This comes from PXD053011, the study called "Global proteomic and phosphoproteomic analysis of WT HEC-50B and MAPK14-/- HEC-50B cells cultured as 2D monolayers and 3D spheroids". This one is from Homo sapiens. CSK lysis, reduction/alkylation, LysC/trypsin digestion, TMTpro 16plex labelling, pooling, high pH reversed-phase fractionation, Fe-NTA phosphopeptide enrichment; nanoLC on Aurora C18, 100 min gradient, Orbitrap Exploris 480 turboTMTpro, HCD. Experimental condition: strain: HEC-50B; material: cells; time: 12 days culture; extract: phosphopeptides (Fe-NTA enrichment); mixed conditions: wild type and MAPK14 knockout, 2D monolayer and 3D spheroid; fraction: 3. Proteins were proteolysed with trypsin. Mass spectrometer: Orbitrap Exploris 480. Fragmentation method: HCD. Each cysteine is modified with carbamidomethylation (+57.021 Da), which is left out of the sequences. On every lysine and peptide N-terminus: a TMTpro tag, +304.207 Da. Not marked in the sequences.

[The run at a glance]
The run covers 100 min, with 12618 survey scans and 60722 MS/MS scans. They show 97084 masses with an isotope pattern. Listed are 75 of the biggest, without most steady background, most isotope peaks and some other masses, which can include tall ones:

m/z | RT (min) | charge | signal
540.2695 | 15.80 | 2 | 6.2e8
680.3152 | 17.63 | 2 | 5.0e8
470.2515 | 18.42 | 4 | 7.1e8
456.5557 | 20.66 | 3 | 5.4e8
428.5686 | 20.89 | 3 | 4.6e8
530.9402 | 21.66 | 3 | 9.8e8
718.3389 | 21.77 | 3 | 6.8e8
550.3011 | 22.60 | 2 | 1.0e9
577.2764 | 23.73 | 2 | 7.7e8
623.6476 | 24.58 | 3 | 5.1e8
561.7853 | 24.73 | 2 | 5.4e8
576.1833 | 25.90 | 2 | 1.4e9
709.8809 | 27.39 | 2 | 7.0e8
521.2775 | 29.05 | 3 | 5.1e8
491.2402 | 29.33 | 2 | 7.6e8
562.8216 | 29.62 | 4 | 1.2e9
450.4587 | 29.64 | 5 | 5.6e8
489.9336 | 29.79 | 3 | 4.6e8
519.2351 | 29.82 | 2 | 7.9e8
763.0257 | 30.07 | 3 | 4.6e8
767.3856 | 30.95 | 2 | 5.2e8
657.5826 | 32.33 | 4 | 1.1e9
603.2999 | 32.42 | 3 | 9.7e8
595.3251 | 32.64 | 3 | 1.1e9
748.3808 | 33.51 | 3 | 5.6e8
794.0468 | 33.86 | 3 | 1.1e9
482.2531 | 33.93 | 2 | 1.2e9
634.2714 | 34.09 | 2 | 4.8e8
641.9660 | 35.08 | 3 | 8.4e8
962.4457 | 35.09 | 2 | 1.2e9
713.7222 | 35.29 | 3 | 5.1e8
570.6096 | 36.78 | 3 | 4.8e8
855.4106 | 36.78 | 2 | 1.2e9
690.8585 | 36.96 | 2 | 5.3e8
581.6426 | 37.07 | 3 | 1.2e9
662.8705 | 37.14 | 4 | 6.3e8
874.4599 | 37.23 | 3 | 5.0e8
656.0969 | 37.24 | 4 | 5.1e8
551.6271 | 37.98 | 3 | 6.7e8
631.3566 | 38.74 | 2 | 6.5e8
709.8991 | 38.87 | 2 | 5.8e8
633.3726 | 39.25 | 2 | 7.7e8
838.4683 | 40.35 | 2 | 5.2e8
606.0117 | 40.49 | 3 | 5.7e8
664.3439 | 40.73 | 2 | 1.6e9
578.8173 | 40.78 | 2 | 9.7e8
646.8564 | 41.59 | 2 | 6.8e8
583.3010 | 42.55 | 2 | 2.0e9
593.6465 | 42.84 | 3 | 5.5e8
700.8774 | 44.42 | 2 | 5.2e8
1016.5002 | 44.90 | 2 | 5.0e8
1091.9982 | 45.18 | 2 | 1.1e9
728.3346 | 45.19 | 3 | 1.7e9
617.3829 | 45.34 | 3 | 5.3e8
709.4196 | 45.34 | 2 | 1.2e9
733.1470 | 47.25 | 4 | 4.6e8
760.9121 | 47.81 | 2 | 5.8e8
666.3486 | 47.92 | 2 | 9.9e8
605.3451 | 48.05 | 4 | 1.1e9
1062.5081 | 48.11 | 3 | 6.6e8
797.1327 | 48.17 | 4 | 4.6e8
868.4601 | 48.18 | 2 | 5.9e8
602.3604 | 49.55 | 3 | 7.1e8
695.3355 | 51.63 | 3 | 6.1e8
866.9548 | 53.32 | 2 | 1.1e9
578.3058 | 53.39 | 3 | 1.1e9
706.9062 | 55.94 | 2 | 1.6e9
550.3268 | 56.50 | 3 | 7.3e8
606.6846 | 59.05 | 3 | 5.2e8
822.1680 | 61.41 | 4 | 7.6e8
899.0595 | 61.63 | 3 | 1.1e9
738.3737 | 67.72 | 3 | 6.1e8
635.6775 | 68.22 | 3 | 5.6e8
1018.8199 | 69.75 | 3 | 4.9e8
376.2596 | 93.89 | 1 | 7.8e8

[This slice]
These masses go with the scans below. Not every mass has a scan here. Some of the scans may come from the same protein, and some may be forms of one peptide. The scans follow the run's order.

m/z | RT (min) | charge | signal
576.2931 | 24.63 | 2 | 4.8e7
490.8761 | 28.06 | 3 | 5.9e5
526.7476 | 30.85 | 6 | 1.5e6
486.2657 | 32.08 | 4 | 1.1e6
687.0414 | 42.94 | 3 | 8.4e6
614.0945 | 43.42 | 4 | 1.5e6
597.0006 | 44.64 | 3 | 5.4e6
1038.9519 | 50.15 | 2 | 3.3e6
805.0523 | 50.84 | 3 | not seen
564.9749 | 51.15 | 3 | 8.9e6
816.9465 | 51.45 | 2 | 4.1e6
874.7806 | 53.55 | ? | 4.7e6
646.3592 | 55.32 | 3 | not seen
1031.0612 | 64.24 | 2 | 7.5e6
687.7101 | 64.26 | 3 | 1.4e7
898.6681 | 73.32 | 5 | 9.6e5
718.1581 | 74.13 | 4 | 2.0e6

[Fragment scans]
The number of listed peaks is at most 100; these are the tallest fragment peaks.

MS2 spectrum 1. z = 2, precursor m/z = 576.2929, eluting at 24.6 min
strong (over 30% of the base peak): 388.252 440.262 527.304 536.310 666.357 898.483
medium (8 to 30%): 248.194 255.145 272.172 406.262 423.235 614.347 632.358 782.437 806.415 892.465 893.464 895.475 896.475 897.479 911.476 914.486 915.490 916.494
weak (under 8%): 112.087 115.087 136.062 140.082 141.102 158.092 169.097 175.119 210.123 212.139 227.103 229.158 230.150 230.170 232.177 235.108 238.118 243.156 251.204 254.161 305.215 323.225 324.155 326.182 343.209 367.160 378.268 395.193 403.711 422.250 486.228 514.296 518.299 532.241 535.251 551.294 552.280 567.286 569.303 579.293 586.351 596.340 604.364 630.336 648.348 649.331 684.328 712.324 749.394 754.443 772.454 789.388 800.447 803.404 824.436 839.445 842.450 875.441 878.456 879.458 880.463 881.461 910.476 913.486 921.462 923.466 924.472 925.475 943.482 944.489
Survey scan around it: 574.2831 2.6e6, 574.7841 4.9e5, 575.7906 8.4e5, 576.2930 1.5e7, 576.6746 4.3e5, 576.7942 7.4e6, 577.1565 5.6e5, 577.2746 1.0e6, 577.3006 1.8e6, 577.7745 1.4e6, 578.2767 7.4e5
Peptide candidates: {"T[+79.9663]PEPAPR": "99%"}
Source protein: Septin-9 (SEPTIN9, Q9UHD8) (or a close relative)
Interpreted peaks: y1 175.119, y2 272.172, y3 343.209, y4 440.262, y5 569.303, y6 666.357, b1 486.228, b3 712.324, y1-NH3 158.092, y2-H2O 254.161, y2-NH3 255.145, y3-NH3 326.182, y4-H2O 422.250, y4-NH3 423.235, y5-H2O 551.294, y5-NH3 552.280, y6-H2O 648.348, y6-NH3 649.331, b3-H3PO4 614.347, b5-H3PO4 782.437, a3 684.328, p-H3PO4²⁺ 527.304, p-H2O²⁺ 567.286, PA-CO internal 141.102, PA internal 169.097, PE internal 227.103, PEP internal 324.155, PEPA internal 395.193, R-NH3 immonium 112.087, cleaved tag 305.215

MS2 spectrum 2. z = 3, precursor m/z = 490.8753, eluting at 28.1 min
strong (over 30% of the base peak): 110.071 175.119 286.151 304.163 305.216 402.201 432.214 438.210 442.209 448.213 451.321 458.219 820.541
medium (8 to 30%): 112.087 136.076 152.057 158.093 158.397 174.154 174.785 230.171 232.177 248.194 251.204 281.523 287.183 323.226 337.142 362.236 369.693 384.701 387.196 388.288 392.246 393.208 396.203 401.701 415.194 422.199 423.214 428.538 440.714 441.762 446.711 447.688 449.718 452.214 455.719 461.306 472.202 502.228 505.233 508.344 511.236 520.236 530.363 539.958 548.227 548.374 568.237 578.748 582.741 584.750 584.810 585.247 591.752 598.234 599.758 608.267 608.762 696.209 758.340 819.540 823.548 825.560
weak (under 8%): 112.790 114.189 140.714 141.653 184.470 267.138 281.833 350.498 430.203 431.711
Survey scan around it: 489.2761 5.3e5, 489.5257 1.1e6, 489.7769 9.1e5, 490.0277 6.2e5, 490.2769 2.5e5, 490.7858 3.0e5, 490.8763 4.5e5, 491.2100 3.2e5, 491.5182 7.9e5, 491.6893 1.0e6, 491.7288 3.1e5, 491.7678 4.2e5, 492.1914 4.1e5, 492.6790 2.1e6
Peptide candidates: unknown

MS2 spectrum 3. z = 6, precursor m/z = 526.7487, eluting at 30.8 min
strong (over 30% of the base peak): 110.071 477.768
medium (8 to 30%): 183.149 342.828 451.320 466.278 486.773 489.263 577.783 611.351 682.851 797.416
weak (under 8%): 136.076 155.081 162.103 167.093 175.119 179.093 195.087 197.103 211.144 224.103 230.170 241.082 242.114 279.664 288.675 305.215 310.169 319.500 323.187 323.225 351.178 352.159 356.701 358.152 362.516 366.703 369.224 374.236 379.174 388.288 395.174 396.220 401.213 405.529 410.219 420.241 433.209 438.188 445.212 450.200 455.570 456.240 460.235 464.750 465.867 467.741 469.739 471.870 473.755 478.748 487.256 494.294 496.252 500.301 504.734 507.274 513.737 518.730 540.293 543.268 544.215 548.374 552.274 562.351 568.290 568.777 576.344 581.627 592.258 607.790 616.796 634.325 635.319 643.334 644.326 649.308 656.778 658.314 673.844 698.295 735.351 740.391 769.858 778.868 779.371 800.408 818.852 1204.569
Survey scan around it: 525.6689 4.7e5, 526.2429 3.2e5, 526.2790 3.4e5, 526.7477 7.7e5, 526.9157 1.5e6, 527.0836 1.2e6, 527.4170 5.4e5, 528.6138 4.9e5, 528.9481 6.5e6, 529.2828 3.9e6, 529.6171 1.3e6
Peptide candidates: {"RDS[+79.9663]SSHEETPGSHPLYGHGECK": "70%", "RDSS[+79.9663]SHEETPGSHPLYGHGECK": "25%"}
Positional isomers that this scan does not fully resolve.
Source protein: Forkhead box protein P4 (FOXP4, Q8IVH2)
Interpreted peaks (top candidate): y1 451.320, y2 611.351, y3 740.391, y4 797.416, y5²⁺ 467.741, y6²⁺ 496.252, y7²⁺ 577.783, y8²⁺ 634.325, y9²⁺ 682.851, y9³⁺ 455.570, y13³⁺ 581.627, b2 576.344, b2²⁺ 288.675, b6³⁺ 352.159, b7²⁺ 592.258, b7³⁺ 395.174, b8²⁺ 656.778, b8³⁺ 438.188, b9³⁺ 471.870, y7-H2O²⁺ 568.777, y9-H2O²⁺ 673.844, b3-H3PO4²⁺ 323.187, b4-H3PO4²⁺ 366.703, b5-H3PO4²⁺ 410.219, b5-H2O²⁺ 450.200, b6-H3PO4²⁺ 478.748, b6-H2O²⁺ 518.730, b7-H3PO4²⁺ 543.268, b8-H3PO4²⁺ 607.790, b9-H2O²⁺ 698.295, b11-H3PO4²⁺ 735.351, b12-H3PO4²⁺ 778.868, b12-H2O²⁺ 818.852, PG internal 155.081, GH-CO internal 167.093, PL-CO internal 183.149, GH internal 195.087, PL internal 211.144, PGS-H2O internal 224.103, PGS internal 242.114, YGH internal 358.152, PGSH internal 379.174, PLYGH internal 568.290, H immonium 110.071, Y immonium 136.076, cleaved tag 305.215, b12-H3PO4²⁺ isotope 779.371

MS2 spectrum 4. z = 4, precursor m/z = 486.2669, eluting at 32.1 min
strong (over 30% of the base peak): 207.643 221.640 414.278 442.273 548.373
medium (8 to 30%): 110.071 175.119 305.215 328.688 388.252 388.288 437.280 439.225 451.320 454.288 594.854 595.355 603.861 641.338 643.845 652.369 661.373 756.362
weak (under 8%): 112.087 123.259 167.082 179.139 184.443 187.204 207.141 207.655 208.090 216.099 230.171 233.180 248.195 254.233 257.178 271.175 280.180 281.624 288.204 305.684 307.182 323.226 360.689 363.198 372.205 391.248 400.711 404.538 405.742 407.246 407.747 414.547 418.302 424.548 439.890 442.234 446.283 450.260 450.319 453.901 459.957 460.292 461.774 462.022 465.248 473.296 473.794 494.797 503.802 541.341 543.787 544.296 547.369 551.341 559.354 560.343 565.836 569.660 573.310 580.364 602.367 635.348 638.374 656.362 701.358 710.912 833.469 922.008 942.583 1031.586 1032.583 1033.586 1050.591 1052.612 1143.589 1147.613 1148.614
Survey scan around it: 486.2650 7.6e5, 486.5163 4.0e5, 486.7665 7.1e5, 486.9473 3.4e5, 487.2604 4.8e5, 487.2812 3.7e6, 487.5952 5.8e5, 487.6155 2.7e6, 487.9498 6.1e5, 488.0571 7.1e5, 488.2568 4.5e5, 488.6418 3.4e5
Peptide candidates: {"HVDSLSQRS[+79.9663]PK": "50%", "HVDSLS[+79.9663]QRSPK": "35%", "HVDS[+79.9663]LSQRSPK": "15%"}
Positional isomers that this scan does not fully resolve.
Source protein: Septin-9 (SEPTIN9, Q9UHD8)
Interpreted peaks (top candidate): y1 451.320, y2 548.373, y6²⁺ 543.787, y8²⁺ 643.845, y9²⁺ 701.358, b1 442.273, b1²⁺ 221.640, b2 541.341, b2²⁺ 271.175, b3 656.362, b3²⁺ 328.688, b4²⁺ 372.205, y6-H3PO4²⁺ 494.797, y7-H3PO4²⁺ 551.341, y8-H3PO4²⁺ 594.854, y9-H3PO4²⁺ 652.369, b4-H2O²⁺ 363.198, a1 414.278, p-H3PO4⁴⁺ 461.774, SQ internal 216.099, H immonium 110.071, R-NH3 immonium 112.087, cleaved tag 305.215, p-H3PO4⁴⁺ isotope 462.022, y8-H3PO4²⁺ isotope 595.355

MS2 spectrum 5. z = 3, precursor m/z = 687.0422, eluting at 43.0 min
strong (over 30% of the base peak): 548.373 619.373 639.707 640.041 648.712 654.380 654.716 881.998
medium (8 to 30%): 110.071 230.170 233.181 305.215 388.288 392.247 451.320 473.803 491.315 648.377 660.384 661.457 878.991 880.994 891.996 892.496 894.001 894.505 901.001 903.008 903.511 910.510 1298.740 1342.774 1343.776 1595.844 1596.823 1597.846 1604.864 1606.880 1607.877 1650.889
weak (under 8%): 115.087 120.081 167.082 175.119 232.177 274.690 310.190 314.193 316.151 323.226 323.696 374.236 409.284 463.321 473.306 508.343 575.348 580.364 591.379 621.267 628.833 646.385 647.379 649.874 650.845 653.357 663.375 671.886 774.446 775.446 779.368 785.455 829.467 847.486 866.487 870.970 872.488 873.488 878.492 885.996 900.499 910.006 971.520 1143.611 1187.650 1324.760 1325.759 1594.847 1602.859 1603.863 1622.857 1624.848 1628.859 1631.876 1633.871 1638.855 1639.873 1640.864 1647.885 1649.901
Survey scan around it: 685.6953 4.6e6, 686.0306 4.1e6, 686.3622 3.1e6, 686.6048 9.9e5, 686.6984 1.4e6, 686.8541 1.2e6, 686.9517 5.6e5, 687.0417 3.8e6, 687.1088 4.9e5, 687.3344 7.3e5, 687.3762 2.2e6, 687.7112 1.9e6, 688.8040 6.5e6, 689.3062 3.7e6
Peptide candidates: {"SVQPTS[+79.9663]EERIPK": "55%", "SVQPT[+79.9663]SEERIPK": "45%"}
Positional isomers that this scan does not fully resolve.
Source protein: Septin-9 (SEPTIN9, Q9UHD8)
Interpreted peaks (top candidate): y1 451.320, y2 548.373, y2²⁺ 274.690, y3 661.457, y4²⁺ 409.284, y5²⁺ 473.803, b1 392.247, b2 491.315, b3 619.373, y9-H3PO4 1342.774, y9-H3PO4²⁺ 671.886, y11-H3PO4²⁺ 785.455, b2-H2O 473.306, b9-H3PO4²⁺ 650.845, a2 463.321, a3 591.379, p-H3PO4³⁺ 654.380, cleaved tag 305.215, p-H3PO4³⁺ isotope 654.716, y9-H3PO4 isotope 1343.776

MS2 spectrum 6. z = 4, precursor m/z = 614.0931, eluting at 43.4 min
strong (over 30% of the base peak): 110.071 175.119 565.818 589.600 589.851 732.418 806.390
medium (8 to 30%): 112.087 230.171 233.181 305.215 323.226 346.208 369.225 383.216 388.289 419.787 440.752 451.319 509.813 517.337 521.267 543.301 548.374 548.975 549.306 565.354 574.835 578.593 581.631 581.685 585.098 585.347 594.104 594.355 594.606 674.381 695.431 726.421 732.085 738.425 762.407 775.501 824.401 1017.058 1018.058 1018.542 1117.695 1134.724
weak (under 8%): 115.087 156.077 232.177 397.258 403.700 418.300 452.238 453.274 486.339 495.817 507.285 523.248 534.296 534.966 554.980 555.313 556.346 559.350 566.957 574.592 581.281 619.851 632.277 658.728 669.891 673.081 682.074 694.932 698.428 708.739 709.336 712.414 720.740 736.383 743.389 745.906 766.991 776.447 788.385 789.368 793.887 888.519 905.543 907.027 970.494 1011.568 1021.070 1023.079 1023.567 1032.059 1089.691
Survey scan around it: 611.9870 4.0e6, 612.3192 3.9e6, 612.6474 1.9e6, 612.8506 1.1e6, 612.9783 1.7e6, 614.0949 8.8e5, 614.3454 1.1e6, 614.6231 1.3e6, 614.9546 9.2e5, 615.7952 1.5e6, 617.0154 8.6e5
Peptide candidates: {"RTEITIVKPQES[+79.9663]AHR": "99%"}
Source protein: Septin-9 (SEPTIN9, Q9UHD8)
Interpreted peaks: y1 175.119, y3 383.216, b3²⁺ 346.208, b5 905.543, b5²⁺ 453.274, b6²⁺ 509.813, b7 1117.695, b7²⁺ 559.350, b8²⁺ 775.501, b8³⁺ 517.337, y4-H3PO4 452.238, y5-H3PO4 581.281, y6-H3PO4 709.336, y7-H3PO4 806.390, y7-H3PO4²⁺ 403.700, y8-H3PO4²⁺ 619.851, y11-H3PO4²⁺ 776.447, b3-NH3 674.381, b5-NH3 888.519, b8-NH3²⁺ 766.991, a7 1089.691, p-H3PO4⁴⁺ 589.600, H immonium 110.071, R-NH3 immonium 112.087, cleaved tag 305.215, p-H3PO4⁴⁺ isotope 589.851

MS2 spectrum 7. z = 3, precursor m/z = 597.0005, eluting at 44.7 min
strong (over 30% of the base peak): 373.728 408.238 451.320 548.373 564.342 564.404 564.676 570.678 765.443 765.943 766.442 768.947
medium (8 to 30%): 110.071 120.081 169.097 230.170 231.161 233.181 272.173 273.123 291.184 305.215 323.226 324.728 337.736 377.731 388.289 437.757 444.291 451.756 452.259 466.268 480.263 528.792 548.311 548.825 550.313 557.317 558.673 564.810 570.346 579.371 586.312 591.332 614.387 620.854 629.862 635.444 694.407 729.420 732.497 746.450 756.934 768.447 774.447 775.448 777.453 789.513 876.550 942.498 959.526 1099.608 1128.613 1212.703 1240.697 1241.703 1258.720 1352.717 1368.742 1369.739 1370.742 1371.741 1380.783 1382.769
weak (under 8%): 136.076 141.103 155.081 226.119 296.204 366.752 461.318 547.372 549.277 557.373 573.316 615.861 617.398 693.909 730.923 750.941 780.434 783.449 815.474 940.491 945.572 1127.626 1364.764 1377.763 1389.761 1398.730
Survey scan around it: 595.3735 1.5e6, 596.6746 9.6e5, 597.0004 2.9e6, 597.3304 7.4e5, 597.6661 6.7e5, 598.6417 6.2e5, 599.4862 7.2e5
Peptide candidates: {"RLGDS[+79.9663]SGPALK": "99%"}
Source protein: Septin-9 (SEPTIN9, Q9UHD8)
Interpreted peaks: y1 451.320, y2 564.404, y3 635.444, y4 732.497, y4²⁺ 366.752, y5 789.513, y6 876.550, b1 461.318, b1²⁺ 231.161, b4 746.450, b4²⁺ 373.728, y2-NH3 547.372, y7-H3PO4 945.572, y10-H3PO4²⁺ 615.861, b2-NH3 557.373, b4-NH3 729.420, b5-H3PO4 815.474, b5-H3PO4²⁺ 408.238, b6-H3PO4²⁺ 451.756, b7-H3PO4 959.526, b7-H3PO4²⁺ 480.263, b8-H3PO4²⁺ 528.792, b9-H3PO4 1127.626, b10-H3PO4 1240.697, b10-H3PO4²⁺ 620.854, p-H3PO4³⁺ 564.342, p-NH3³⁺ 591.332, GPA internal 226.119, cleaved tag 305.215, p-H3PO4³⁺ isotope 564.676, b10-H3PO4 isotope 1241.703

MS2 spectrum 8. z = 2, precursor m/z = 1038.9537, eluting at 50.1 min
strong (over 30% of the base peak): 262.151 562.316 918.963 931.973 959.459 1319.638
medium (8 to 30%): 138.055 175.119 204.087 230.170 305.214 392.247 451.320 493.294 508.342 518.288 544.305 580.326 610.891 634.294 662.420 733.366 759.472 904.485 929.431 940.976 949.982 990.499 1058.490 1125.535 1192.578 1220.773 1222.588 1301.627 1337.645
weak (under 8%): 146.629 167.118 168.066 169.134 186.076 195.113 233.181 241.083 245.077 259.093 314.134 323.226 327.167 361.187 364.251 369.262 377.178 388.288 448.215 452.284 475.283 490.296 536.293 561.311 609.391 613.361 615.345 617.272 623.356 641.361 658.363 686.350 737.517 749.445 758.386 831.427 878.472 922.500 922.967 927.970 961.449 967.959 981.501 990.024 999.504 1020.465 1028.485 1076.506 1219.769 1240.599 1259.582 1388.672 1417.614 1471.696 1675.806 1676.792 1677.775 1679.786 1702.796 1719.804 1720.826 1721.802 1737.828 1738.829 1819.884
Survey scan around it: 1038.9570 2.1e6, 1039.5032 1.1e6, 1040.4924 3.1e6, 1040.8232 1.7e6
Peptide candidates: {"STS[+79.9663]PPPS[+79.9663]PEVWADSR": "99%"}
Source protein: Dematin (DMTN, Q08495)
Interpreted peaks: y1 175.119, y2 262.151, y3 377.178, y4 448.215, y5 634.294, y6 733.366, y8 959.459, y12 1417.614, b1 392.247, b2 493.294, y5-NH3 617.272, y9-H3PO4 1028.485, y10-H3PO4 1125.535, y11-H3PO4 1222.588, y12-H3PO4 1319.638, b2-H2O 475.283, b3-H3PO4 562.316, b7-H3PO4 1020.465, a1 364.251, cleaved tag 305.214

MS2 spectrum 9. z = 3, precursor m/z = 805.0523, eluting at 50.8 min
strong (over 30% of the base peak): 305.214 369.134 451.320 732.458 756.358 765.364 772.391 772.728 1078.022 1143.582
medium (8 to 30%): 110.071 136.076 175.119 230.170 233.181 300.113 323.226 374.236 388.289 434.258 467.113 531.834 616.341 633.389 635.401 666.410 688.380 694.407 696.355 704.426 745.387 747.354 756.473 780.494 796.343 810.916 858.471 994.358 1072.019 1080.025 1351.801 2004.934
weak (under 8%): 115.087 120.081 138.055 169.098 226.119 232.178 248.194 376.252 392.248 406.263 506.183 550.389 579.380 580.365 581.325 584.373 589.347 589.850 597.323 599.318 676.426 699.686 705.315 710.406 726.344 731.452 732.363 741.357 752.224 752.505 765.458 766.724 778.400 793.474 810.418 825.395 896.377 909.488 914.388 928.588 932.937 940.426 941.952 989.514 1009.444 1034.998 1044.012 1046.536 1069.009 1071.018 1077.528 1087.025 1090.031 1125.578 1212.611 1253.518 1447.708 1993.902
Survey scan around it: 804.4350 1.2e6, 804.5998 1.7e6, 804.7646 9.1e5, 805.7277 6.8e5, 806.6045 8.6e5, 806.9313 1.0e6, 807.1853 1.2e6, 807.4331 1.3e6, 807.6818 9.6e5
Peptide candidates: {"EFDEDS[+79.9663]EDRLVNEK": "99%"}
Source protein: Septin-9 (SEPTIN9, Q9UHD8)
Interpreted peaks: y1 451.320, y2 580.365, y3 694.407, y4 793.474, y6²⁺ 531.834, y7²⁺ 589.347, b1 434.258, b2 581.325, b3 696.355, b4 825.395, b5 940.426, y9-H3PO4²⁺ 688.380, y11-H3PO4²⁺ 810.418, b6-H3PO4 1009.444, b8-H3PO4 1253.518, b9-H3PO4²⁺ 705.315, b13-H3PO4²⁺ 932.937, a1 406.263, p-H3PO4³⁺ 772.391, F immonium 120.081, cleaved tag 305.214, y7²⁺ isotope 589.850, p-H3PO4³⁺ isotope 772.728, y11-H3PO4²⁺ isotope 810.916

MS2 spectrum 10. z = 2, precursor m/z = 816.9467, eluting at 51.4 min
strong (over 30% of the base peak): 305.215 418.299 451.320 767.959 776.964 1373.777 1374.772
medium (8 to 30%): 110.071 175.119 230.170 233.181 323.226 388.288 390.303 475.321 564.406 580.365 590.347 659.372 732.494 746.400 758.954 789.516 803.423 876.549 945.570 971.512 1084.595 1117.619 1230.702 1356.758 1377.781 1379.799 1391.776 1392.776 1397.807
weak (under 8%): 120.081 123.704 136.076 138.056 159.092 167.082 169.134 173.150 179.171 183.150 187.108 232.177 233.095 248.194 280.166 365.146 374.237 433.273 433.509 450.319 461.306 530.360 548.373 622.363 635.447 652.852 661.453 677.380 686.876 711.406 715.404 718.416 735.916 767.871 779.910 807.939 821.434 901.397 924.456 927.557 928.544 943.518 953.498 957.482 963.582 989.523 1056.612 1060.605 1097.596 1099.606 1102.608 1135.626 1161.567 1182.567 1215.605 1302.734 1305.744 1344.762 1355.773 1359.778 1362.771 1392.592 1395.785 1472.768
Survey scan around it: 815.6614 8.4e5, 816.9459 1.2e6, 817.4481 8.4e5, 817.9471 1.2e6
Compared with scan 7, this peptide measures about 156.10 Da lighter. Shared peaks include that scan's y1, y2, y3, y4, y5 and y6. Shifted by that mass: scan 7's b4 to 590.347 (b3 here).
Peptide candidates: {"LGDS[+79.9663]SGPALK": "70%", "LGDSS[+79.9663]GPALK": "30%"}
Positional isomers that this scan does not fully resolve.
Source protein: Septin-9 (SEPTIN9, Q9UHD8)
Interpreted peaks (top candidate): y1 451.320, y2 564.406, y3 635.447, y4 732.494, y5 789.516, y6 876.549, y9 1215.605, b1 418.299, b2 475.321, b3 590.347, b6 901.397, b9 1182.567, y7-H3PO4 945.570, y8-H3PO4 1060.605, y9-H3PO4 1117.619, b4-H3PO4 659.372, b5-H3PO4 746.400, b6-H3PO4 803.423, b8-H3PO4 971.512, b9-H3PO4 1084.595, a1 390.303, p-H3PO4²⁺ 767.959, p-H2O²⁺ 807.939, cleaved tag 305.215

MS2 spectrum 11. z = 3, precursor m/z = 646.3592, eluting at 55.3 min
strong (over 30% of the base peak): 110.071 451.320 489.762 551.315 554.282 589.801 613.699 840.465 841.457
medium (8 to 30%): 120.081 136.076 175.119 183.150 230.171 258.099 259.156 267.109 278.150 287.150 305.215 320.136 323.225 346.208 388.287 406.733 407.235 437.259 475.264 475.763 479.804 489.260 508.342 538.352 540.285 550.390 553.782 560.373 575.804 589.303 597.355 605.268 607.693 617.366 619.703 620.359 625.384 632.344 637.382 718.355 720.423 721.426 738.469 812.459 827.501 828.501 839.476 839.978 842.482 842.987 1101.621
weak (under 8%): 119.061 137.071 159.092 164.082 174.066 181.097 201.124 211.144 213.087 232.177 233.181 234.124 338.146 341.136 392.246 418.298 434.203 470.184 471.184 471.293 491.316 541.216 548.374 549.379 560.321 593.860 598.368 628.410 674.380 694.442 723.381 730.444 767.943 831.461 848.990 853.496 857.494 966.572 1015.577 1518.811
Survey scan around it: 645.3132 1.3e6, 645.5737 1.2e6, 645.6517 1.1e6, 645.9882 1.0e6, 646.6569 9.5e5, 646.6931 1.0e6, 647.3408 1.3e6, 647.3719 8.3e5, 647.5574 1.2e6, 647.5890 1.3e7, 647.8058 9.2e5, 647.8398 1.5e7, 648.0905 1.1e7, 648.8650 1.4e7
Peptide candidates: {"RTELS[+79.9663]IDISSK": "99%"}
Source protein: Septin-9 (SEPTIN9, Q9UHD8)
Interpreted peaks: y1 451.320, y2 538.352, y3 625.384, y4 738.469, y5 853.496, y6 966.572, b3²⁺ 346.208, b3-NH3 674.380, b5-H3PO4²⁺ 437.259, b7-H3PO4 1101.621, b7-H3PO4²⁺ 551.315, p-H3PO4³⁺ 613.699, cleaved tag 305.215

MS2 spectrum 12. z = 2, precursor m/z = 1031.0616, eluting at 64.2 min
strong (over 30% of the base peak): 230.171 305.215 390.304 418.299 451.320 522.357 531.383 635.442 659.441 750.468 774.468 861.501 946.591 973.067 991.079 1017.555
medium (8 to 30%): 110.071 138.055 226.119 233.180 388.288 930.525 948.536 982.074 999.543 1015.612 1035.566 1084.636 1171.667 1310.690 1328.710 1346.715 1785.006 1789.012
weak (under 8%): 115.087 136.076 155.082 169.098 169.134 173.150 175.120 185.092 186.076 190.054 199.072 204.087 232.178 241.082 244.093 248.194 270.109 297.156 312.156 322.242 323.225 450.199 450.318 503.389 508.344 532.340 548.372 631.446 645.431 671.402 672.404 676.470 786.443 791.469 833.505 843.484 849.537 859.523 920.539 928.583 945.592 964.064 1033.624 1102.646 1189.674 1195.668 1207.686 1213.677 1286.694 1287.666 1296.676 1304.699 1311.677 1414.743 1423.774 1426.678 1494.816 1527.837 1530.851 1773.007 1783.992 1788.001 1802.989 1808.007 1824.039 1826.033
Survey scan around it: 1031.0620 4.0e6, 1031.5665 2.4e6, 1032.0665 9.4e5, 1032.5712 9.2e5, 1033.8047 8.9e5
Peptide candidates: {"LLQDSSS[+79.9663]PVDLAK": "98%"}
Source protein: Nuclear receptor coactivator 2 (NCOA2, Q15596)
Interpreted peaks: y1 451.320, y2 522.357, y3 635.442, y4 750.468, y5 849.537, y6 946.591, b1 418.299, b2 531.383, b3 659.441, b4 774.468, b5 861.501, b6 948.536, b10 1426.678, y6-H2O 928.583, y7-H3PO4 1015.612, y8-H3PO4 1102.646, y9-H3PO4 1189.674, y10-H3PO4 1304.699, b5-H2O 843.484, b6-H2O 930.525, b7-H3PO4 1017.555, b9-H3PO4 1213.677, b10-H3PO4 1328.710, a1 390.304, a2 503.389, a3 631.446, a5 833.505, a6 920.539, p-H3PO4²⁺ 982.074, QD internal 244.093, PVD internal 312.156, cleaved tag 305.215

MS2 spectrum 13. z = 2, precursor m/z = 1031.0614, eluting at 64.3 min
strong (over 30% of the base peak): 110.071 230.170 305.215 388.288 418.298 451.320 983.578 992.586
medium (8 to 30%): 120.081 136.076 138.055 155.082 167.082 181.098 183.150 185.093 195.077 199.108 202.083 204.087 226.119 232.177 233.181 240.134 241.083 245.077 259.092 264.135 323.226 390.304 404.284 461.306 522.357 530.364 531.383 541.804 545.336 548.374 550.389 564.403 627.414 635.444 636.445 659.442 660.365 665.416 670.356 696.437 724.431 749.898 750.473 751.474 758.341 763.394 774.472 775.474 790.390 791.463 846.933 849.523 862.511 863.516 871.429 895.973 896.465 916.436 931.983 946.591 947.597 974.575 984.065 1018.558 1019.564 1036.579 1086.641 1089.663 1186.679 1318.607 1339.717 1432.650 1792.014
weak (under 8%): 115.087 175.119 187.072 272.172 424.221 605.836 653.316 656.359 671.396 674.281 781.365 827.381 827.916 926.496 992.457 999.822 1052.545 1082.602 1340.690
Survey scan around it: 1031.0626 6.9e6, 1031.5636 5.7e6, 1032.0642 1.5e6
Peptide candidates: {"LLQDS[+79.9663]SSPVDLAK": "45%", "LLQDSSS[+79.9663]PVDLAK": "35%", "LLQDSS[+79.9663]SPVDLAK": "15%"}
Positional isomers that this scan does not fully resolve.
Source protein: Nuclear receptor coactivator 2 (NCOA2, Q15596)
Interpreted peaks (top candidate): y1 451.320, y2 522.357, y3 635.444, y4 750.473, y6 946.591, b1 418.298, b2 531.383, b3 659.442, b4 774.472, a1 390.304, cleaved tag 305.215

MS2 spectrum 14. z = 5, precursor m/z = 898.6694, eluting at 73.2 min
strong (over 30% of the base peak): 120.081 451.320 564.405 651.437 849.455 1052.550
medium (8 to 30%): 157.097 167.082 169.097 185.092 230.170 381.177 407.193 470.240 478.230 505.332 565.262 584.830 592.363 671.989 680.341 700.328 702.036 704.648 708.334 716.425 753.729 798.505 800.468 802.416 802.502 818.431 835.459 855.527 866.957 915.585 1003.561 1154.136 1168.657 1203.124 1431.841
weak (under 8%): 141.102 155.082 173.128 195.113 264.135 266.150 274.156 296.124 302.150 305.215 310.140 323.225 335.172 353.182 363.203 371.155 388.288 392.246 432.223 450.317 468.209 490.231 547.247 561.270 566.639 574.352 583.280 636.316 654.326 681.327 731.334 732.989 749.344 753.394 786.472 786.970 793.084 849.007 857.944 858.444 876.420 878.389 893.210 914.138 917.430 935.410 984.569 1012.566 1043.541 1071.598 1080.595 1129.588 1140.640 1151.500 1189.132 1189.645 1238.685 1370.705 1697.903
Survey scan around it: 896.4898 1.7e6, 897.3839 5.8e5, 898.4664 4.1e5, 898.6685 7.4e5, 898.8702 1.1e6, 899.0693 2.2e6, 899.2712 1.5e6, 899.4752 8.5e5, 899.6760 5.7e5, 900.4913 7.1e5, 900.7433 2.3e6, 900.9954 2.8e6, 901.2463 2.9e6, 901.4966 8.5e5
Peptide candidates: {"SLSPILPGRHS[+79.9663]PAPPPDPGFPAPSPPPADSPSEGFSLK": "99%"}
Source protein: Rho guanine nucleotide exchange factor 18 (ARHGEF18, Q6ZSZ5)
Interpreted peaks: y1 451.320, y2 564.405, y3 651.437, y4 798.505, y5 855.527, y6 984.569, y7 1071.598, y8 1168.657, y8²⁺ 584.830, y10 1370.705, y13²⁺ 818.431, y14²⁺ 866.957, b1 392.246, b2 505.332, b3 592.363, b5 802.502, b6 915.585, b13 1697.903, b13²⁺ 849.455, b13³⁺ 566.639, b17²⁺ 1052.550, b17³⁺ 702.036, b19²⁺ 1129.588, b19³⁺ 753.394, b20²⁺ 1203.124, b20³⁺ 802.416, b22³⁺ 858.444, b3-H2O 574.352, b11-H3PO4 1431.841, b11-H3PO4²⁺ 716.425, b13-H3PO4²⁺ 800.468, b17-H3PO4²⁺ 1003.561, b17-H2O²⁺ 1043.541, b19-H3PO4²⁺ 1080.595, b20-H3PO4²⁺ 1154.136, PA-CO internal 141.102, PG internal 155.082, SP-CO internal 157.097, SP-H2O internal 167.082, PA internal 169.097, SP internal 185.092, PP internal 195.113, PAP internal 266.150, PGF internal 302.150, PPD internal 310.140, PAPS internal 353.182, PAPP internal 363.203, PADS internal 371.155, PPAD internal 381.177, PPPD internal 407.193, PPADS internal 468.209, PGFPA internal 470.240, PPPAD internal 478.230, PPPDPG internal 561.270, PPPADS internal 565.262, F immonium 120.081, cleaved tag 305.215, b19³⁺ isotope 753.729

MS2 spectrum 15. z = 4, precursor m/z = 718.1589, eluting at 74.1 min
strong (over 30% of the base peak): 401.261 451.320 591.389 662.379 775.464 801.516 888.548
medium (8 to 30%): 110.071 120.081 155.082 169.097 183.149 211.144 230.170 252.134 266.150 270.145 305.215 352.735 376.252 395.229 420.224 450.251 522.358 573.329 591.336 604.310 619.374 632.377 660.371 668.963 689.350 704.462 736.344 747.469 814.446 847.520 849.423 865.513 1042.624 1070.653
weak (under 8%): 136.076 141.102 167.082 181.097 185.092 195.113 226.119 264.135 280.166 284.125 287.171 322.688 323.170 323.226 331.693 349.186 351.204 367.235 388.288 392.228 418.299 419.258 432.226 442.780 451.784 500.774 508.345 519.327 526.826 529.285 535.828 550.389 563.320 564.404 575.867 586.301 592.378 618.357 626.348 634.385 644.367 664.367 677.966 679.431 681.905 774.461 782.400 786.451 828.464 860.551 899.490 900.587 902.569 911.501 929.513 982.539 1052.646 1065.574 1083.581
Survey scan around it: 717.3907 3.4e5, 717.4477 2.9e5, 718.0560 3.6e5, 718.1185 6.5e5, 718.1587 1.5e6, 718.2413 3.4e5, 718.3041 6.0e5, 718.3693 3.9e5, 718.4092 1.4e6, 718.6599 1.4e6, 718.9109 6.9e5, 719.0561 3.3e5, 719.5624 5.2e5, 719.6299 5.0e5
Peptide candidates: {"AGGTALLPGPPAPSPLPATPLS[+79.9663]AK": "99%"}
Source protein: Rho guanine nucleotide exchange factor 18 (ARHGEF18, Q6ZSZ5)
Interpreted peaks: y1 451.320, y2 522.358, y3 689.350, y5 899.490, y5²⁺ 450.251, y6²⁺ 500.774, b1 376.252, b4 591.336, b5 662.379, b6 775.464, b7 888.548, b9 1042.624, y4-H3PO4 704.462, y4-H3PO4²⁺ 352.735, y5-H3PO4 801.516, y5-H3PO4²⁺ 401.261, y6-H3PO4 902.569, y6-H2O 982.539, y6-H3PO4²⁺ 451.784, y8-H3PO4 1070.653, y8-H3PO4²⁺ 535.828, y9-H3PO4²⁺ 592.378, y15-H3PO4²⁺ 865.513, b4-H2O 573.329, b5-H2O 644.367, a5 634.385, a6 747.469, a7 860.551, PA-CO internal 141.102, PG internal 155.082, PS-H2O internal 167.082, PA internal 169.097, LP-CO internal 183.149, PS internal 185.092, PP internal 195.113, LP internal 211.144, PGP internal 252.134, PPA internal 266.150, PAT internal 270.145, GPPA internal 323.170, PGPP internal 349.186, PSPL internal 395.229, PGPPA internal 420.224, PAPSPL internal 563.320, cleaved tag 305.215

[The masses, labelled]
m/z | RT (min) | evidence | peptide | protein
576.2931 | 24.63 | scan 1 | T[+79.9663]PEPAPR | SEPTIN9 (or a close relative)
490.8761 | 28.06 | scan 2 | no label | -
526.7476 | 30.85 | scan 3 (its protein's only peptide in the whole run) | RDS[+79.9663]SSHEETPGSHPLYGHGECK (site uncertain) | FOXP4 (rests on one peptide)
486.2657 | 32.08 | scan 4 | HVDSLSQRS[+79.9663]PK (site uncertain) | SEPTIN9
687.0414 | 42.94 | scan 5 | SVQPTS[+79.9663]EERIPK (site uncertain) | SEPTIN9
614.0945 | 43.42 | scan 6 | RTEITIVKPQES[+79.9663]AHR | SEPTIN9
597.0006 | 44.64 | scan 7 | RLGDS[+79.9663]SGPALK | SEPTIN9
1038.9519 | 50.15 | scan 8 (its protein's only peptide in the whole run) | STS[+79.9663]PPPS[+79.9663]PEVWADSR | DMTN (rests on one peptide)
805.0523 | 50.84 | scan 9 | EFDEDS[+79.9663]EDRLVNEK | SEPTIN9
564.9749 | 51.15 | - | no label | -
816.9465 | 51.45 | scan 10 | LGDS[+79.9663]SGPALK (site uncertain) | SEPTIN9
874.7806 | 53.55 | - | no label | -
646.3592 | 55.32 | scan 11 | RTELS[+79.9663]IDISSK | SEPTIN9
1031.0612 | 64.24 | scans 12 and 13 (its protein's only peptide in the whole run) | LLQDSSS[+79.9663]PVDLAK | NCOA2 (rests on one peptide)
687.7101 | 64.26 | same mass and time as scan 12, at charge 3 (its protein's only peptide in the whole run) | LLQDSSS[+79.9663]PVDLAK | NCOA2 (rests on one peptide)
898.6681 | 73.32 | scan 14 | SLSPILPGRHS[+79.9663]PAPPPDPGFPAPSPPPADSPSEGFSLK | ARHGEF18
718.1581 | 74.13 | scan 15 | AGGTALLPGPPAPSPLPATPLS[+79.9663]AK | ARHGEF18

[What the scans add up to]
- Scans 1, 4, 5, 6, 7, 9, 10 and 11: 8 peptides of Septin-9 (SEPTIN9, Q9UHD8). These scans cover residues 18-28, 77-87, 107-117, 142-163, 327-338 and 477-490 of its 586 residues. 1 of the peptides could also come from a close relative.
- Scans 14 and 15: 2 peptides of Rho guanine nucleotide exchange factor 18 (ARHGEF18, Q6ZSZ5). These scans cover residues 1289-1350 of its 1361 residues.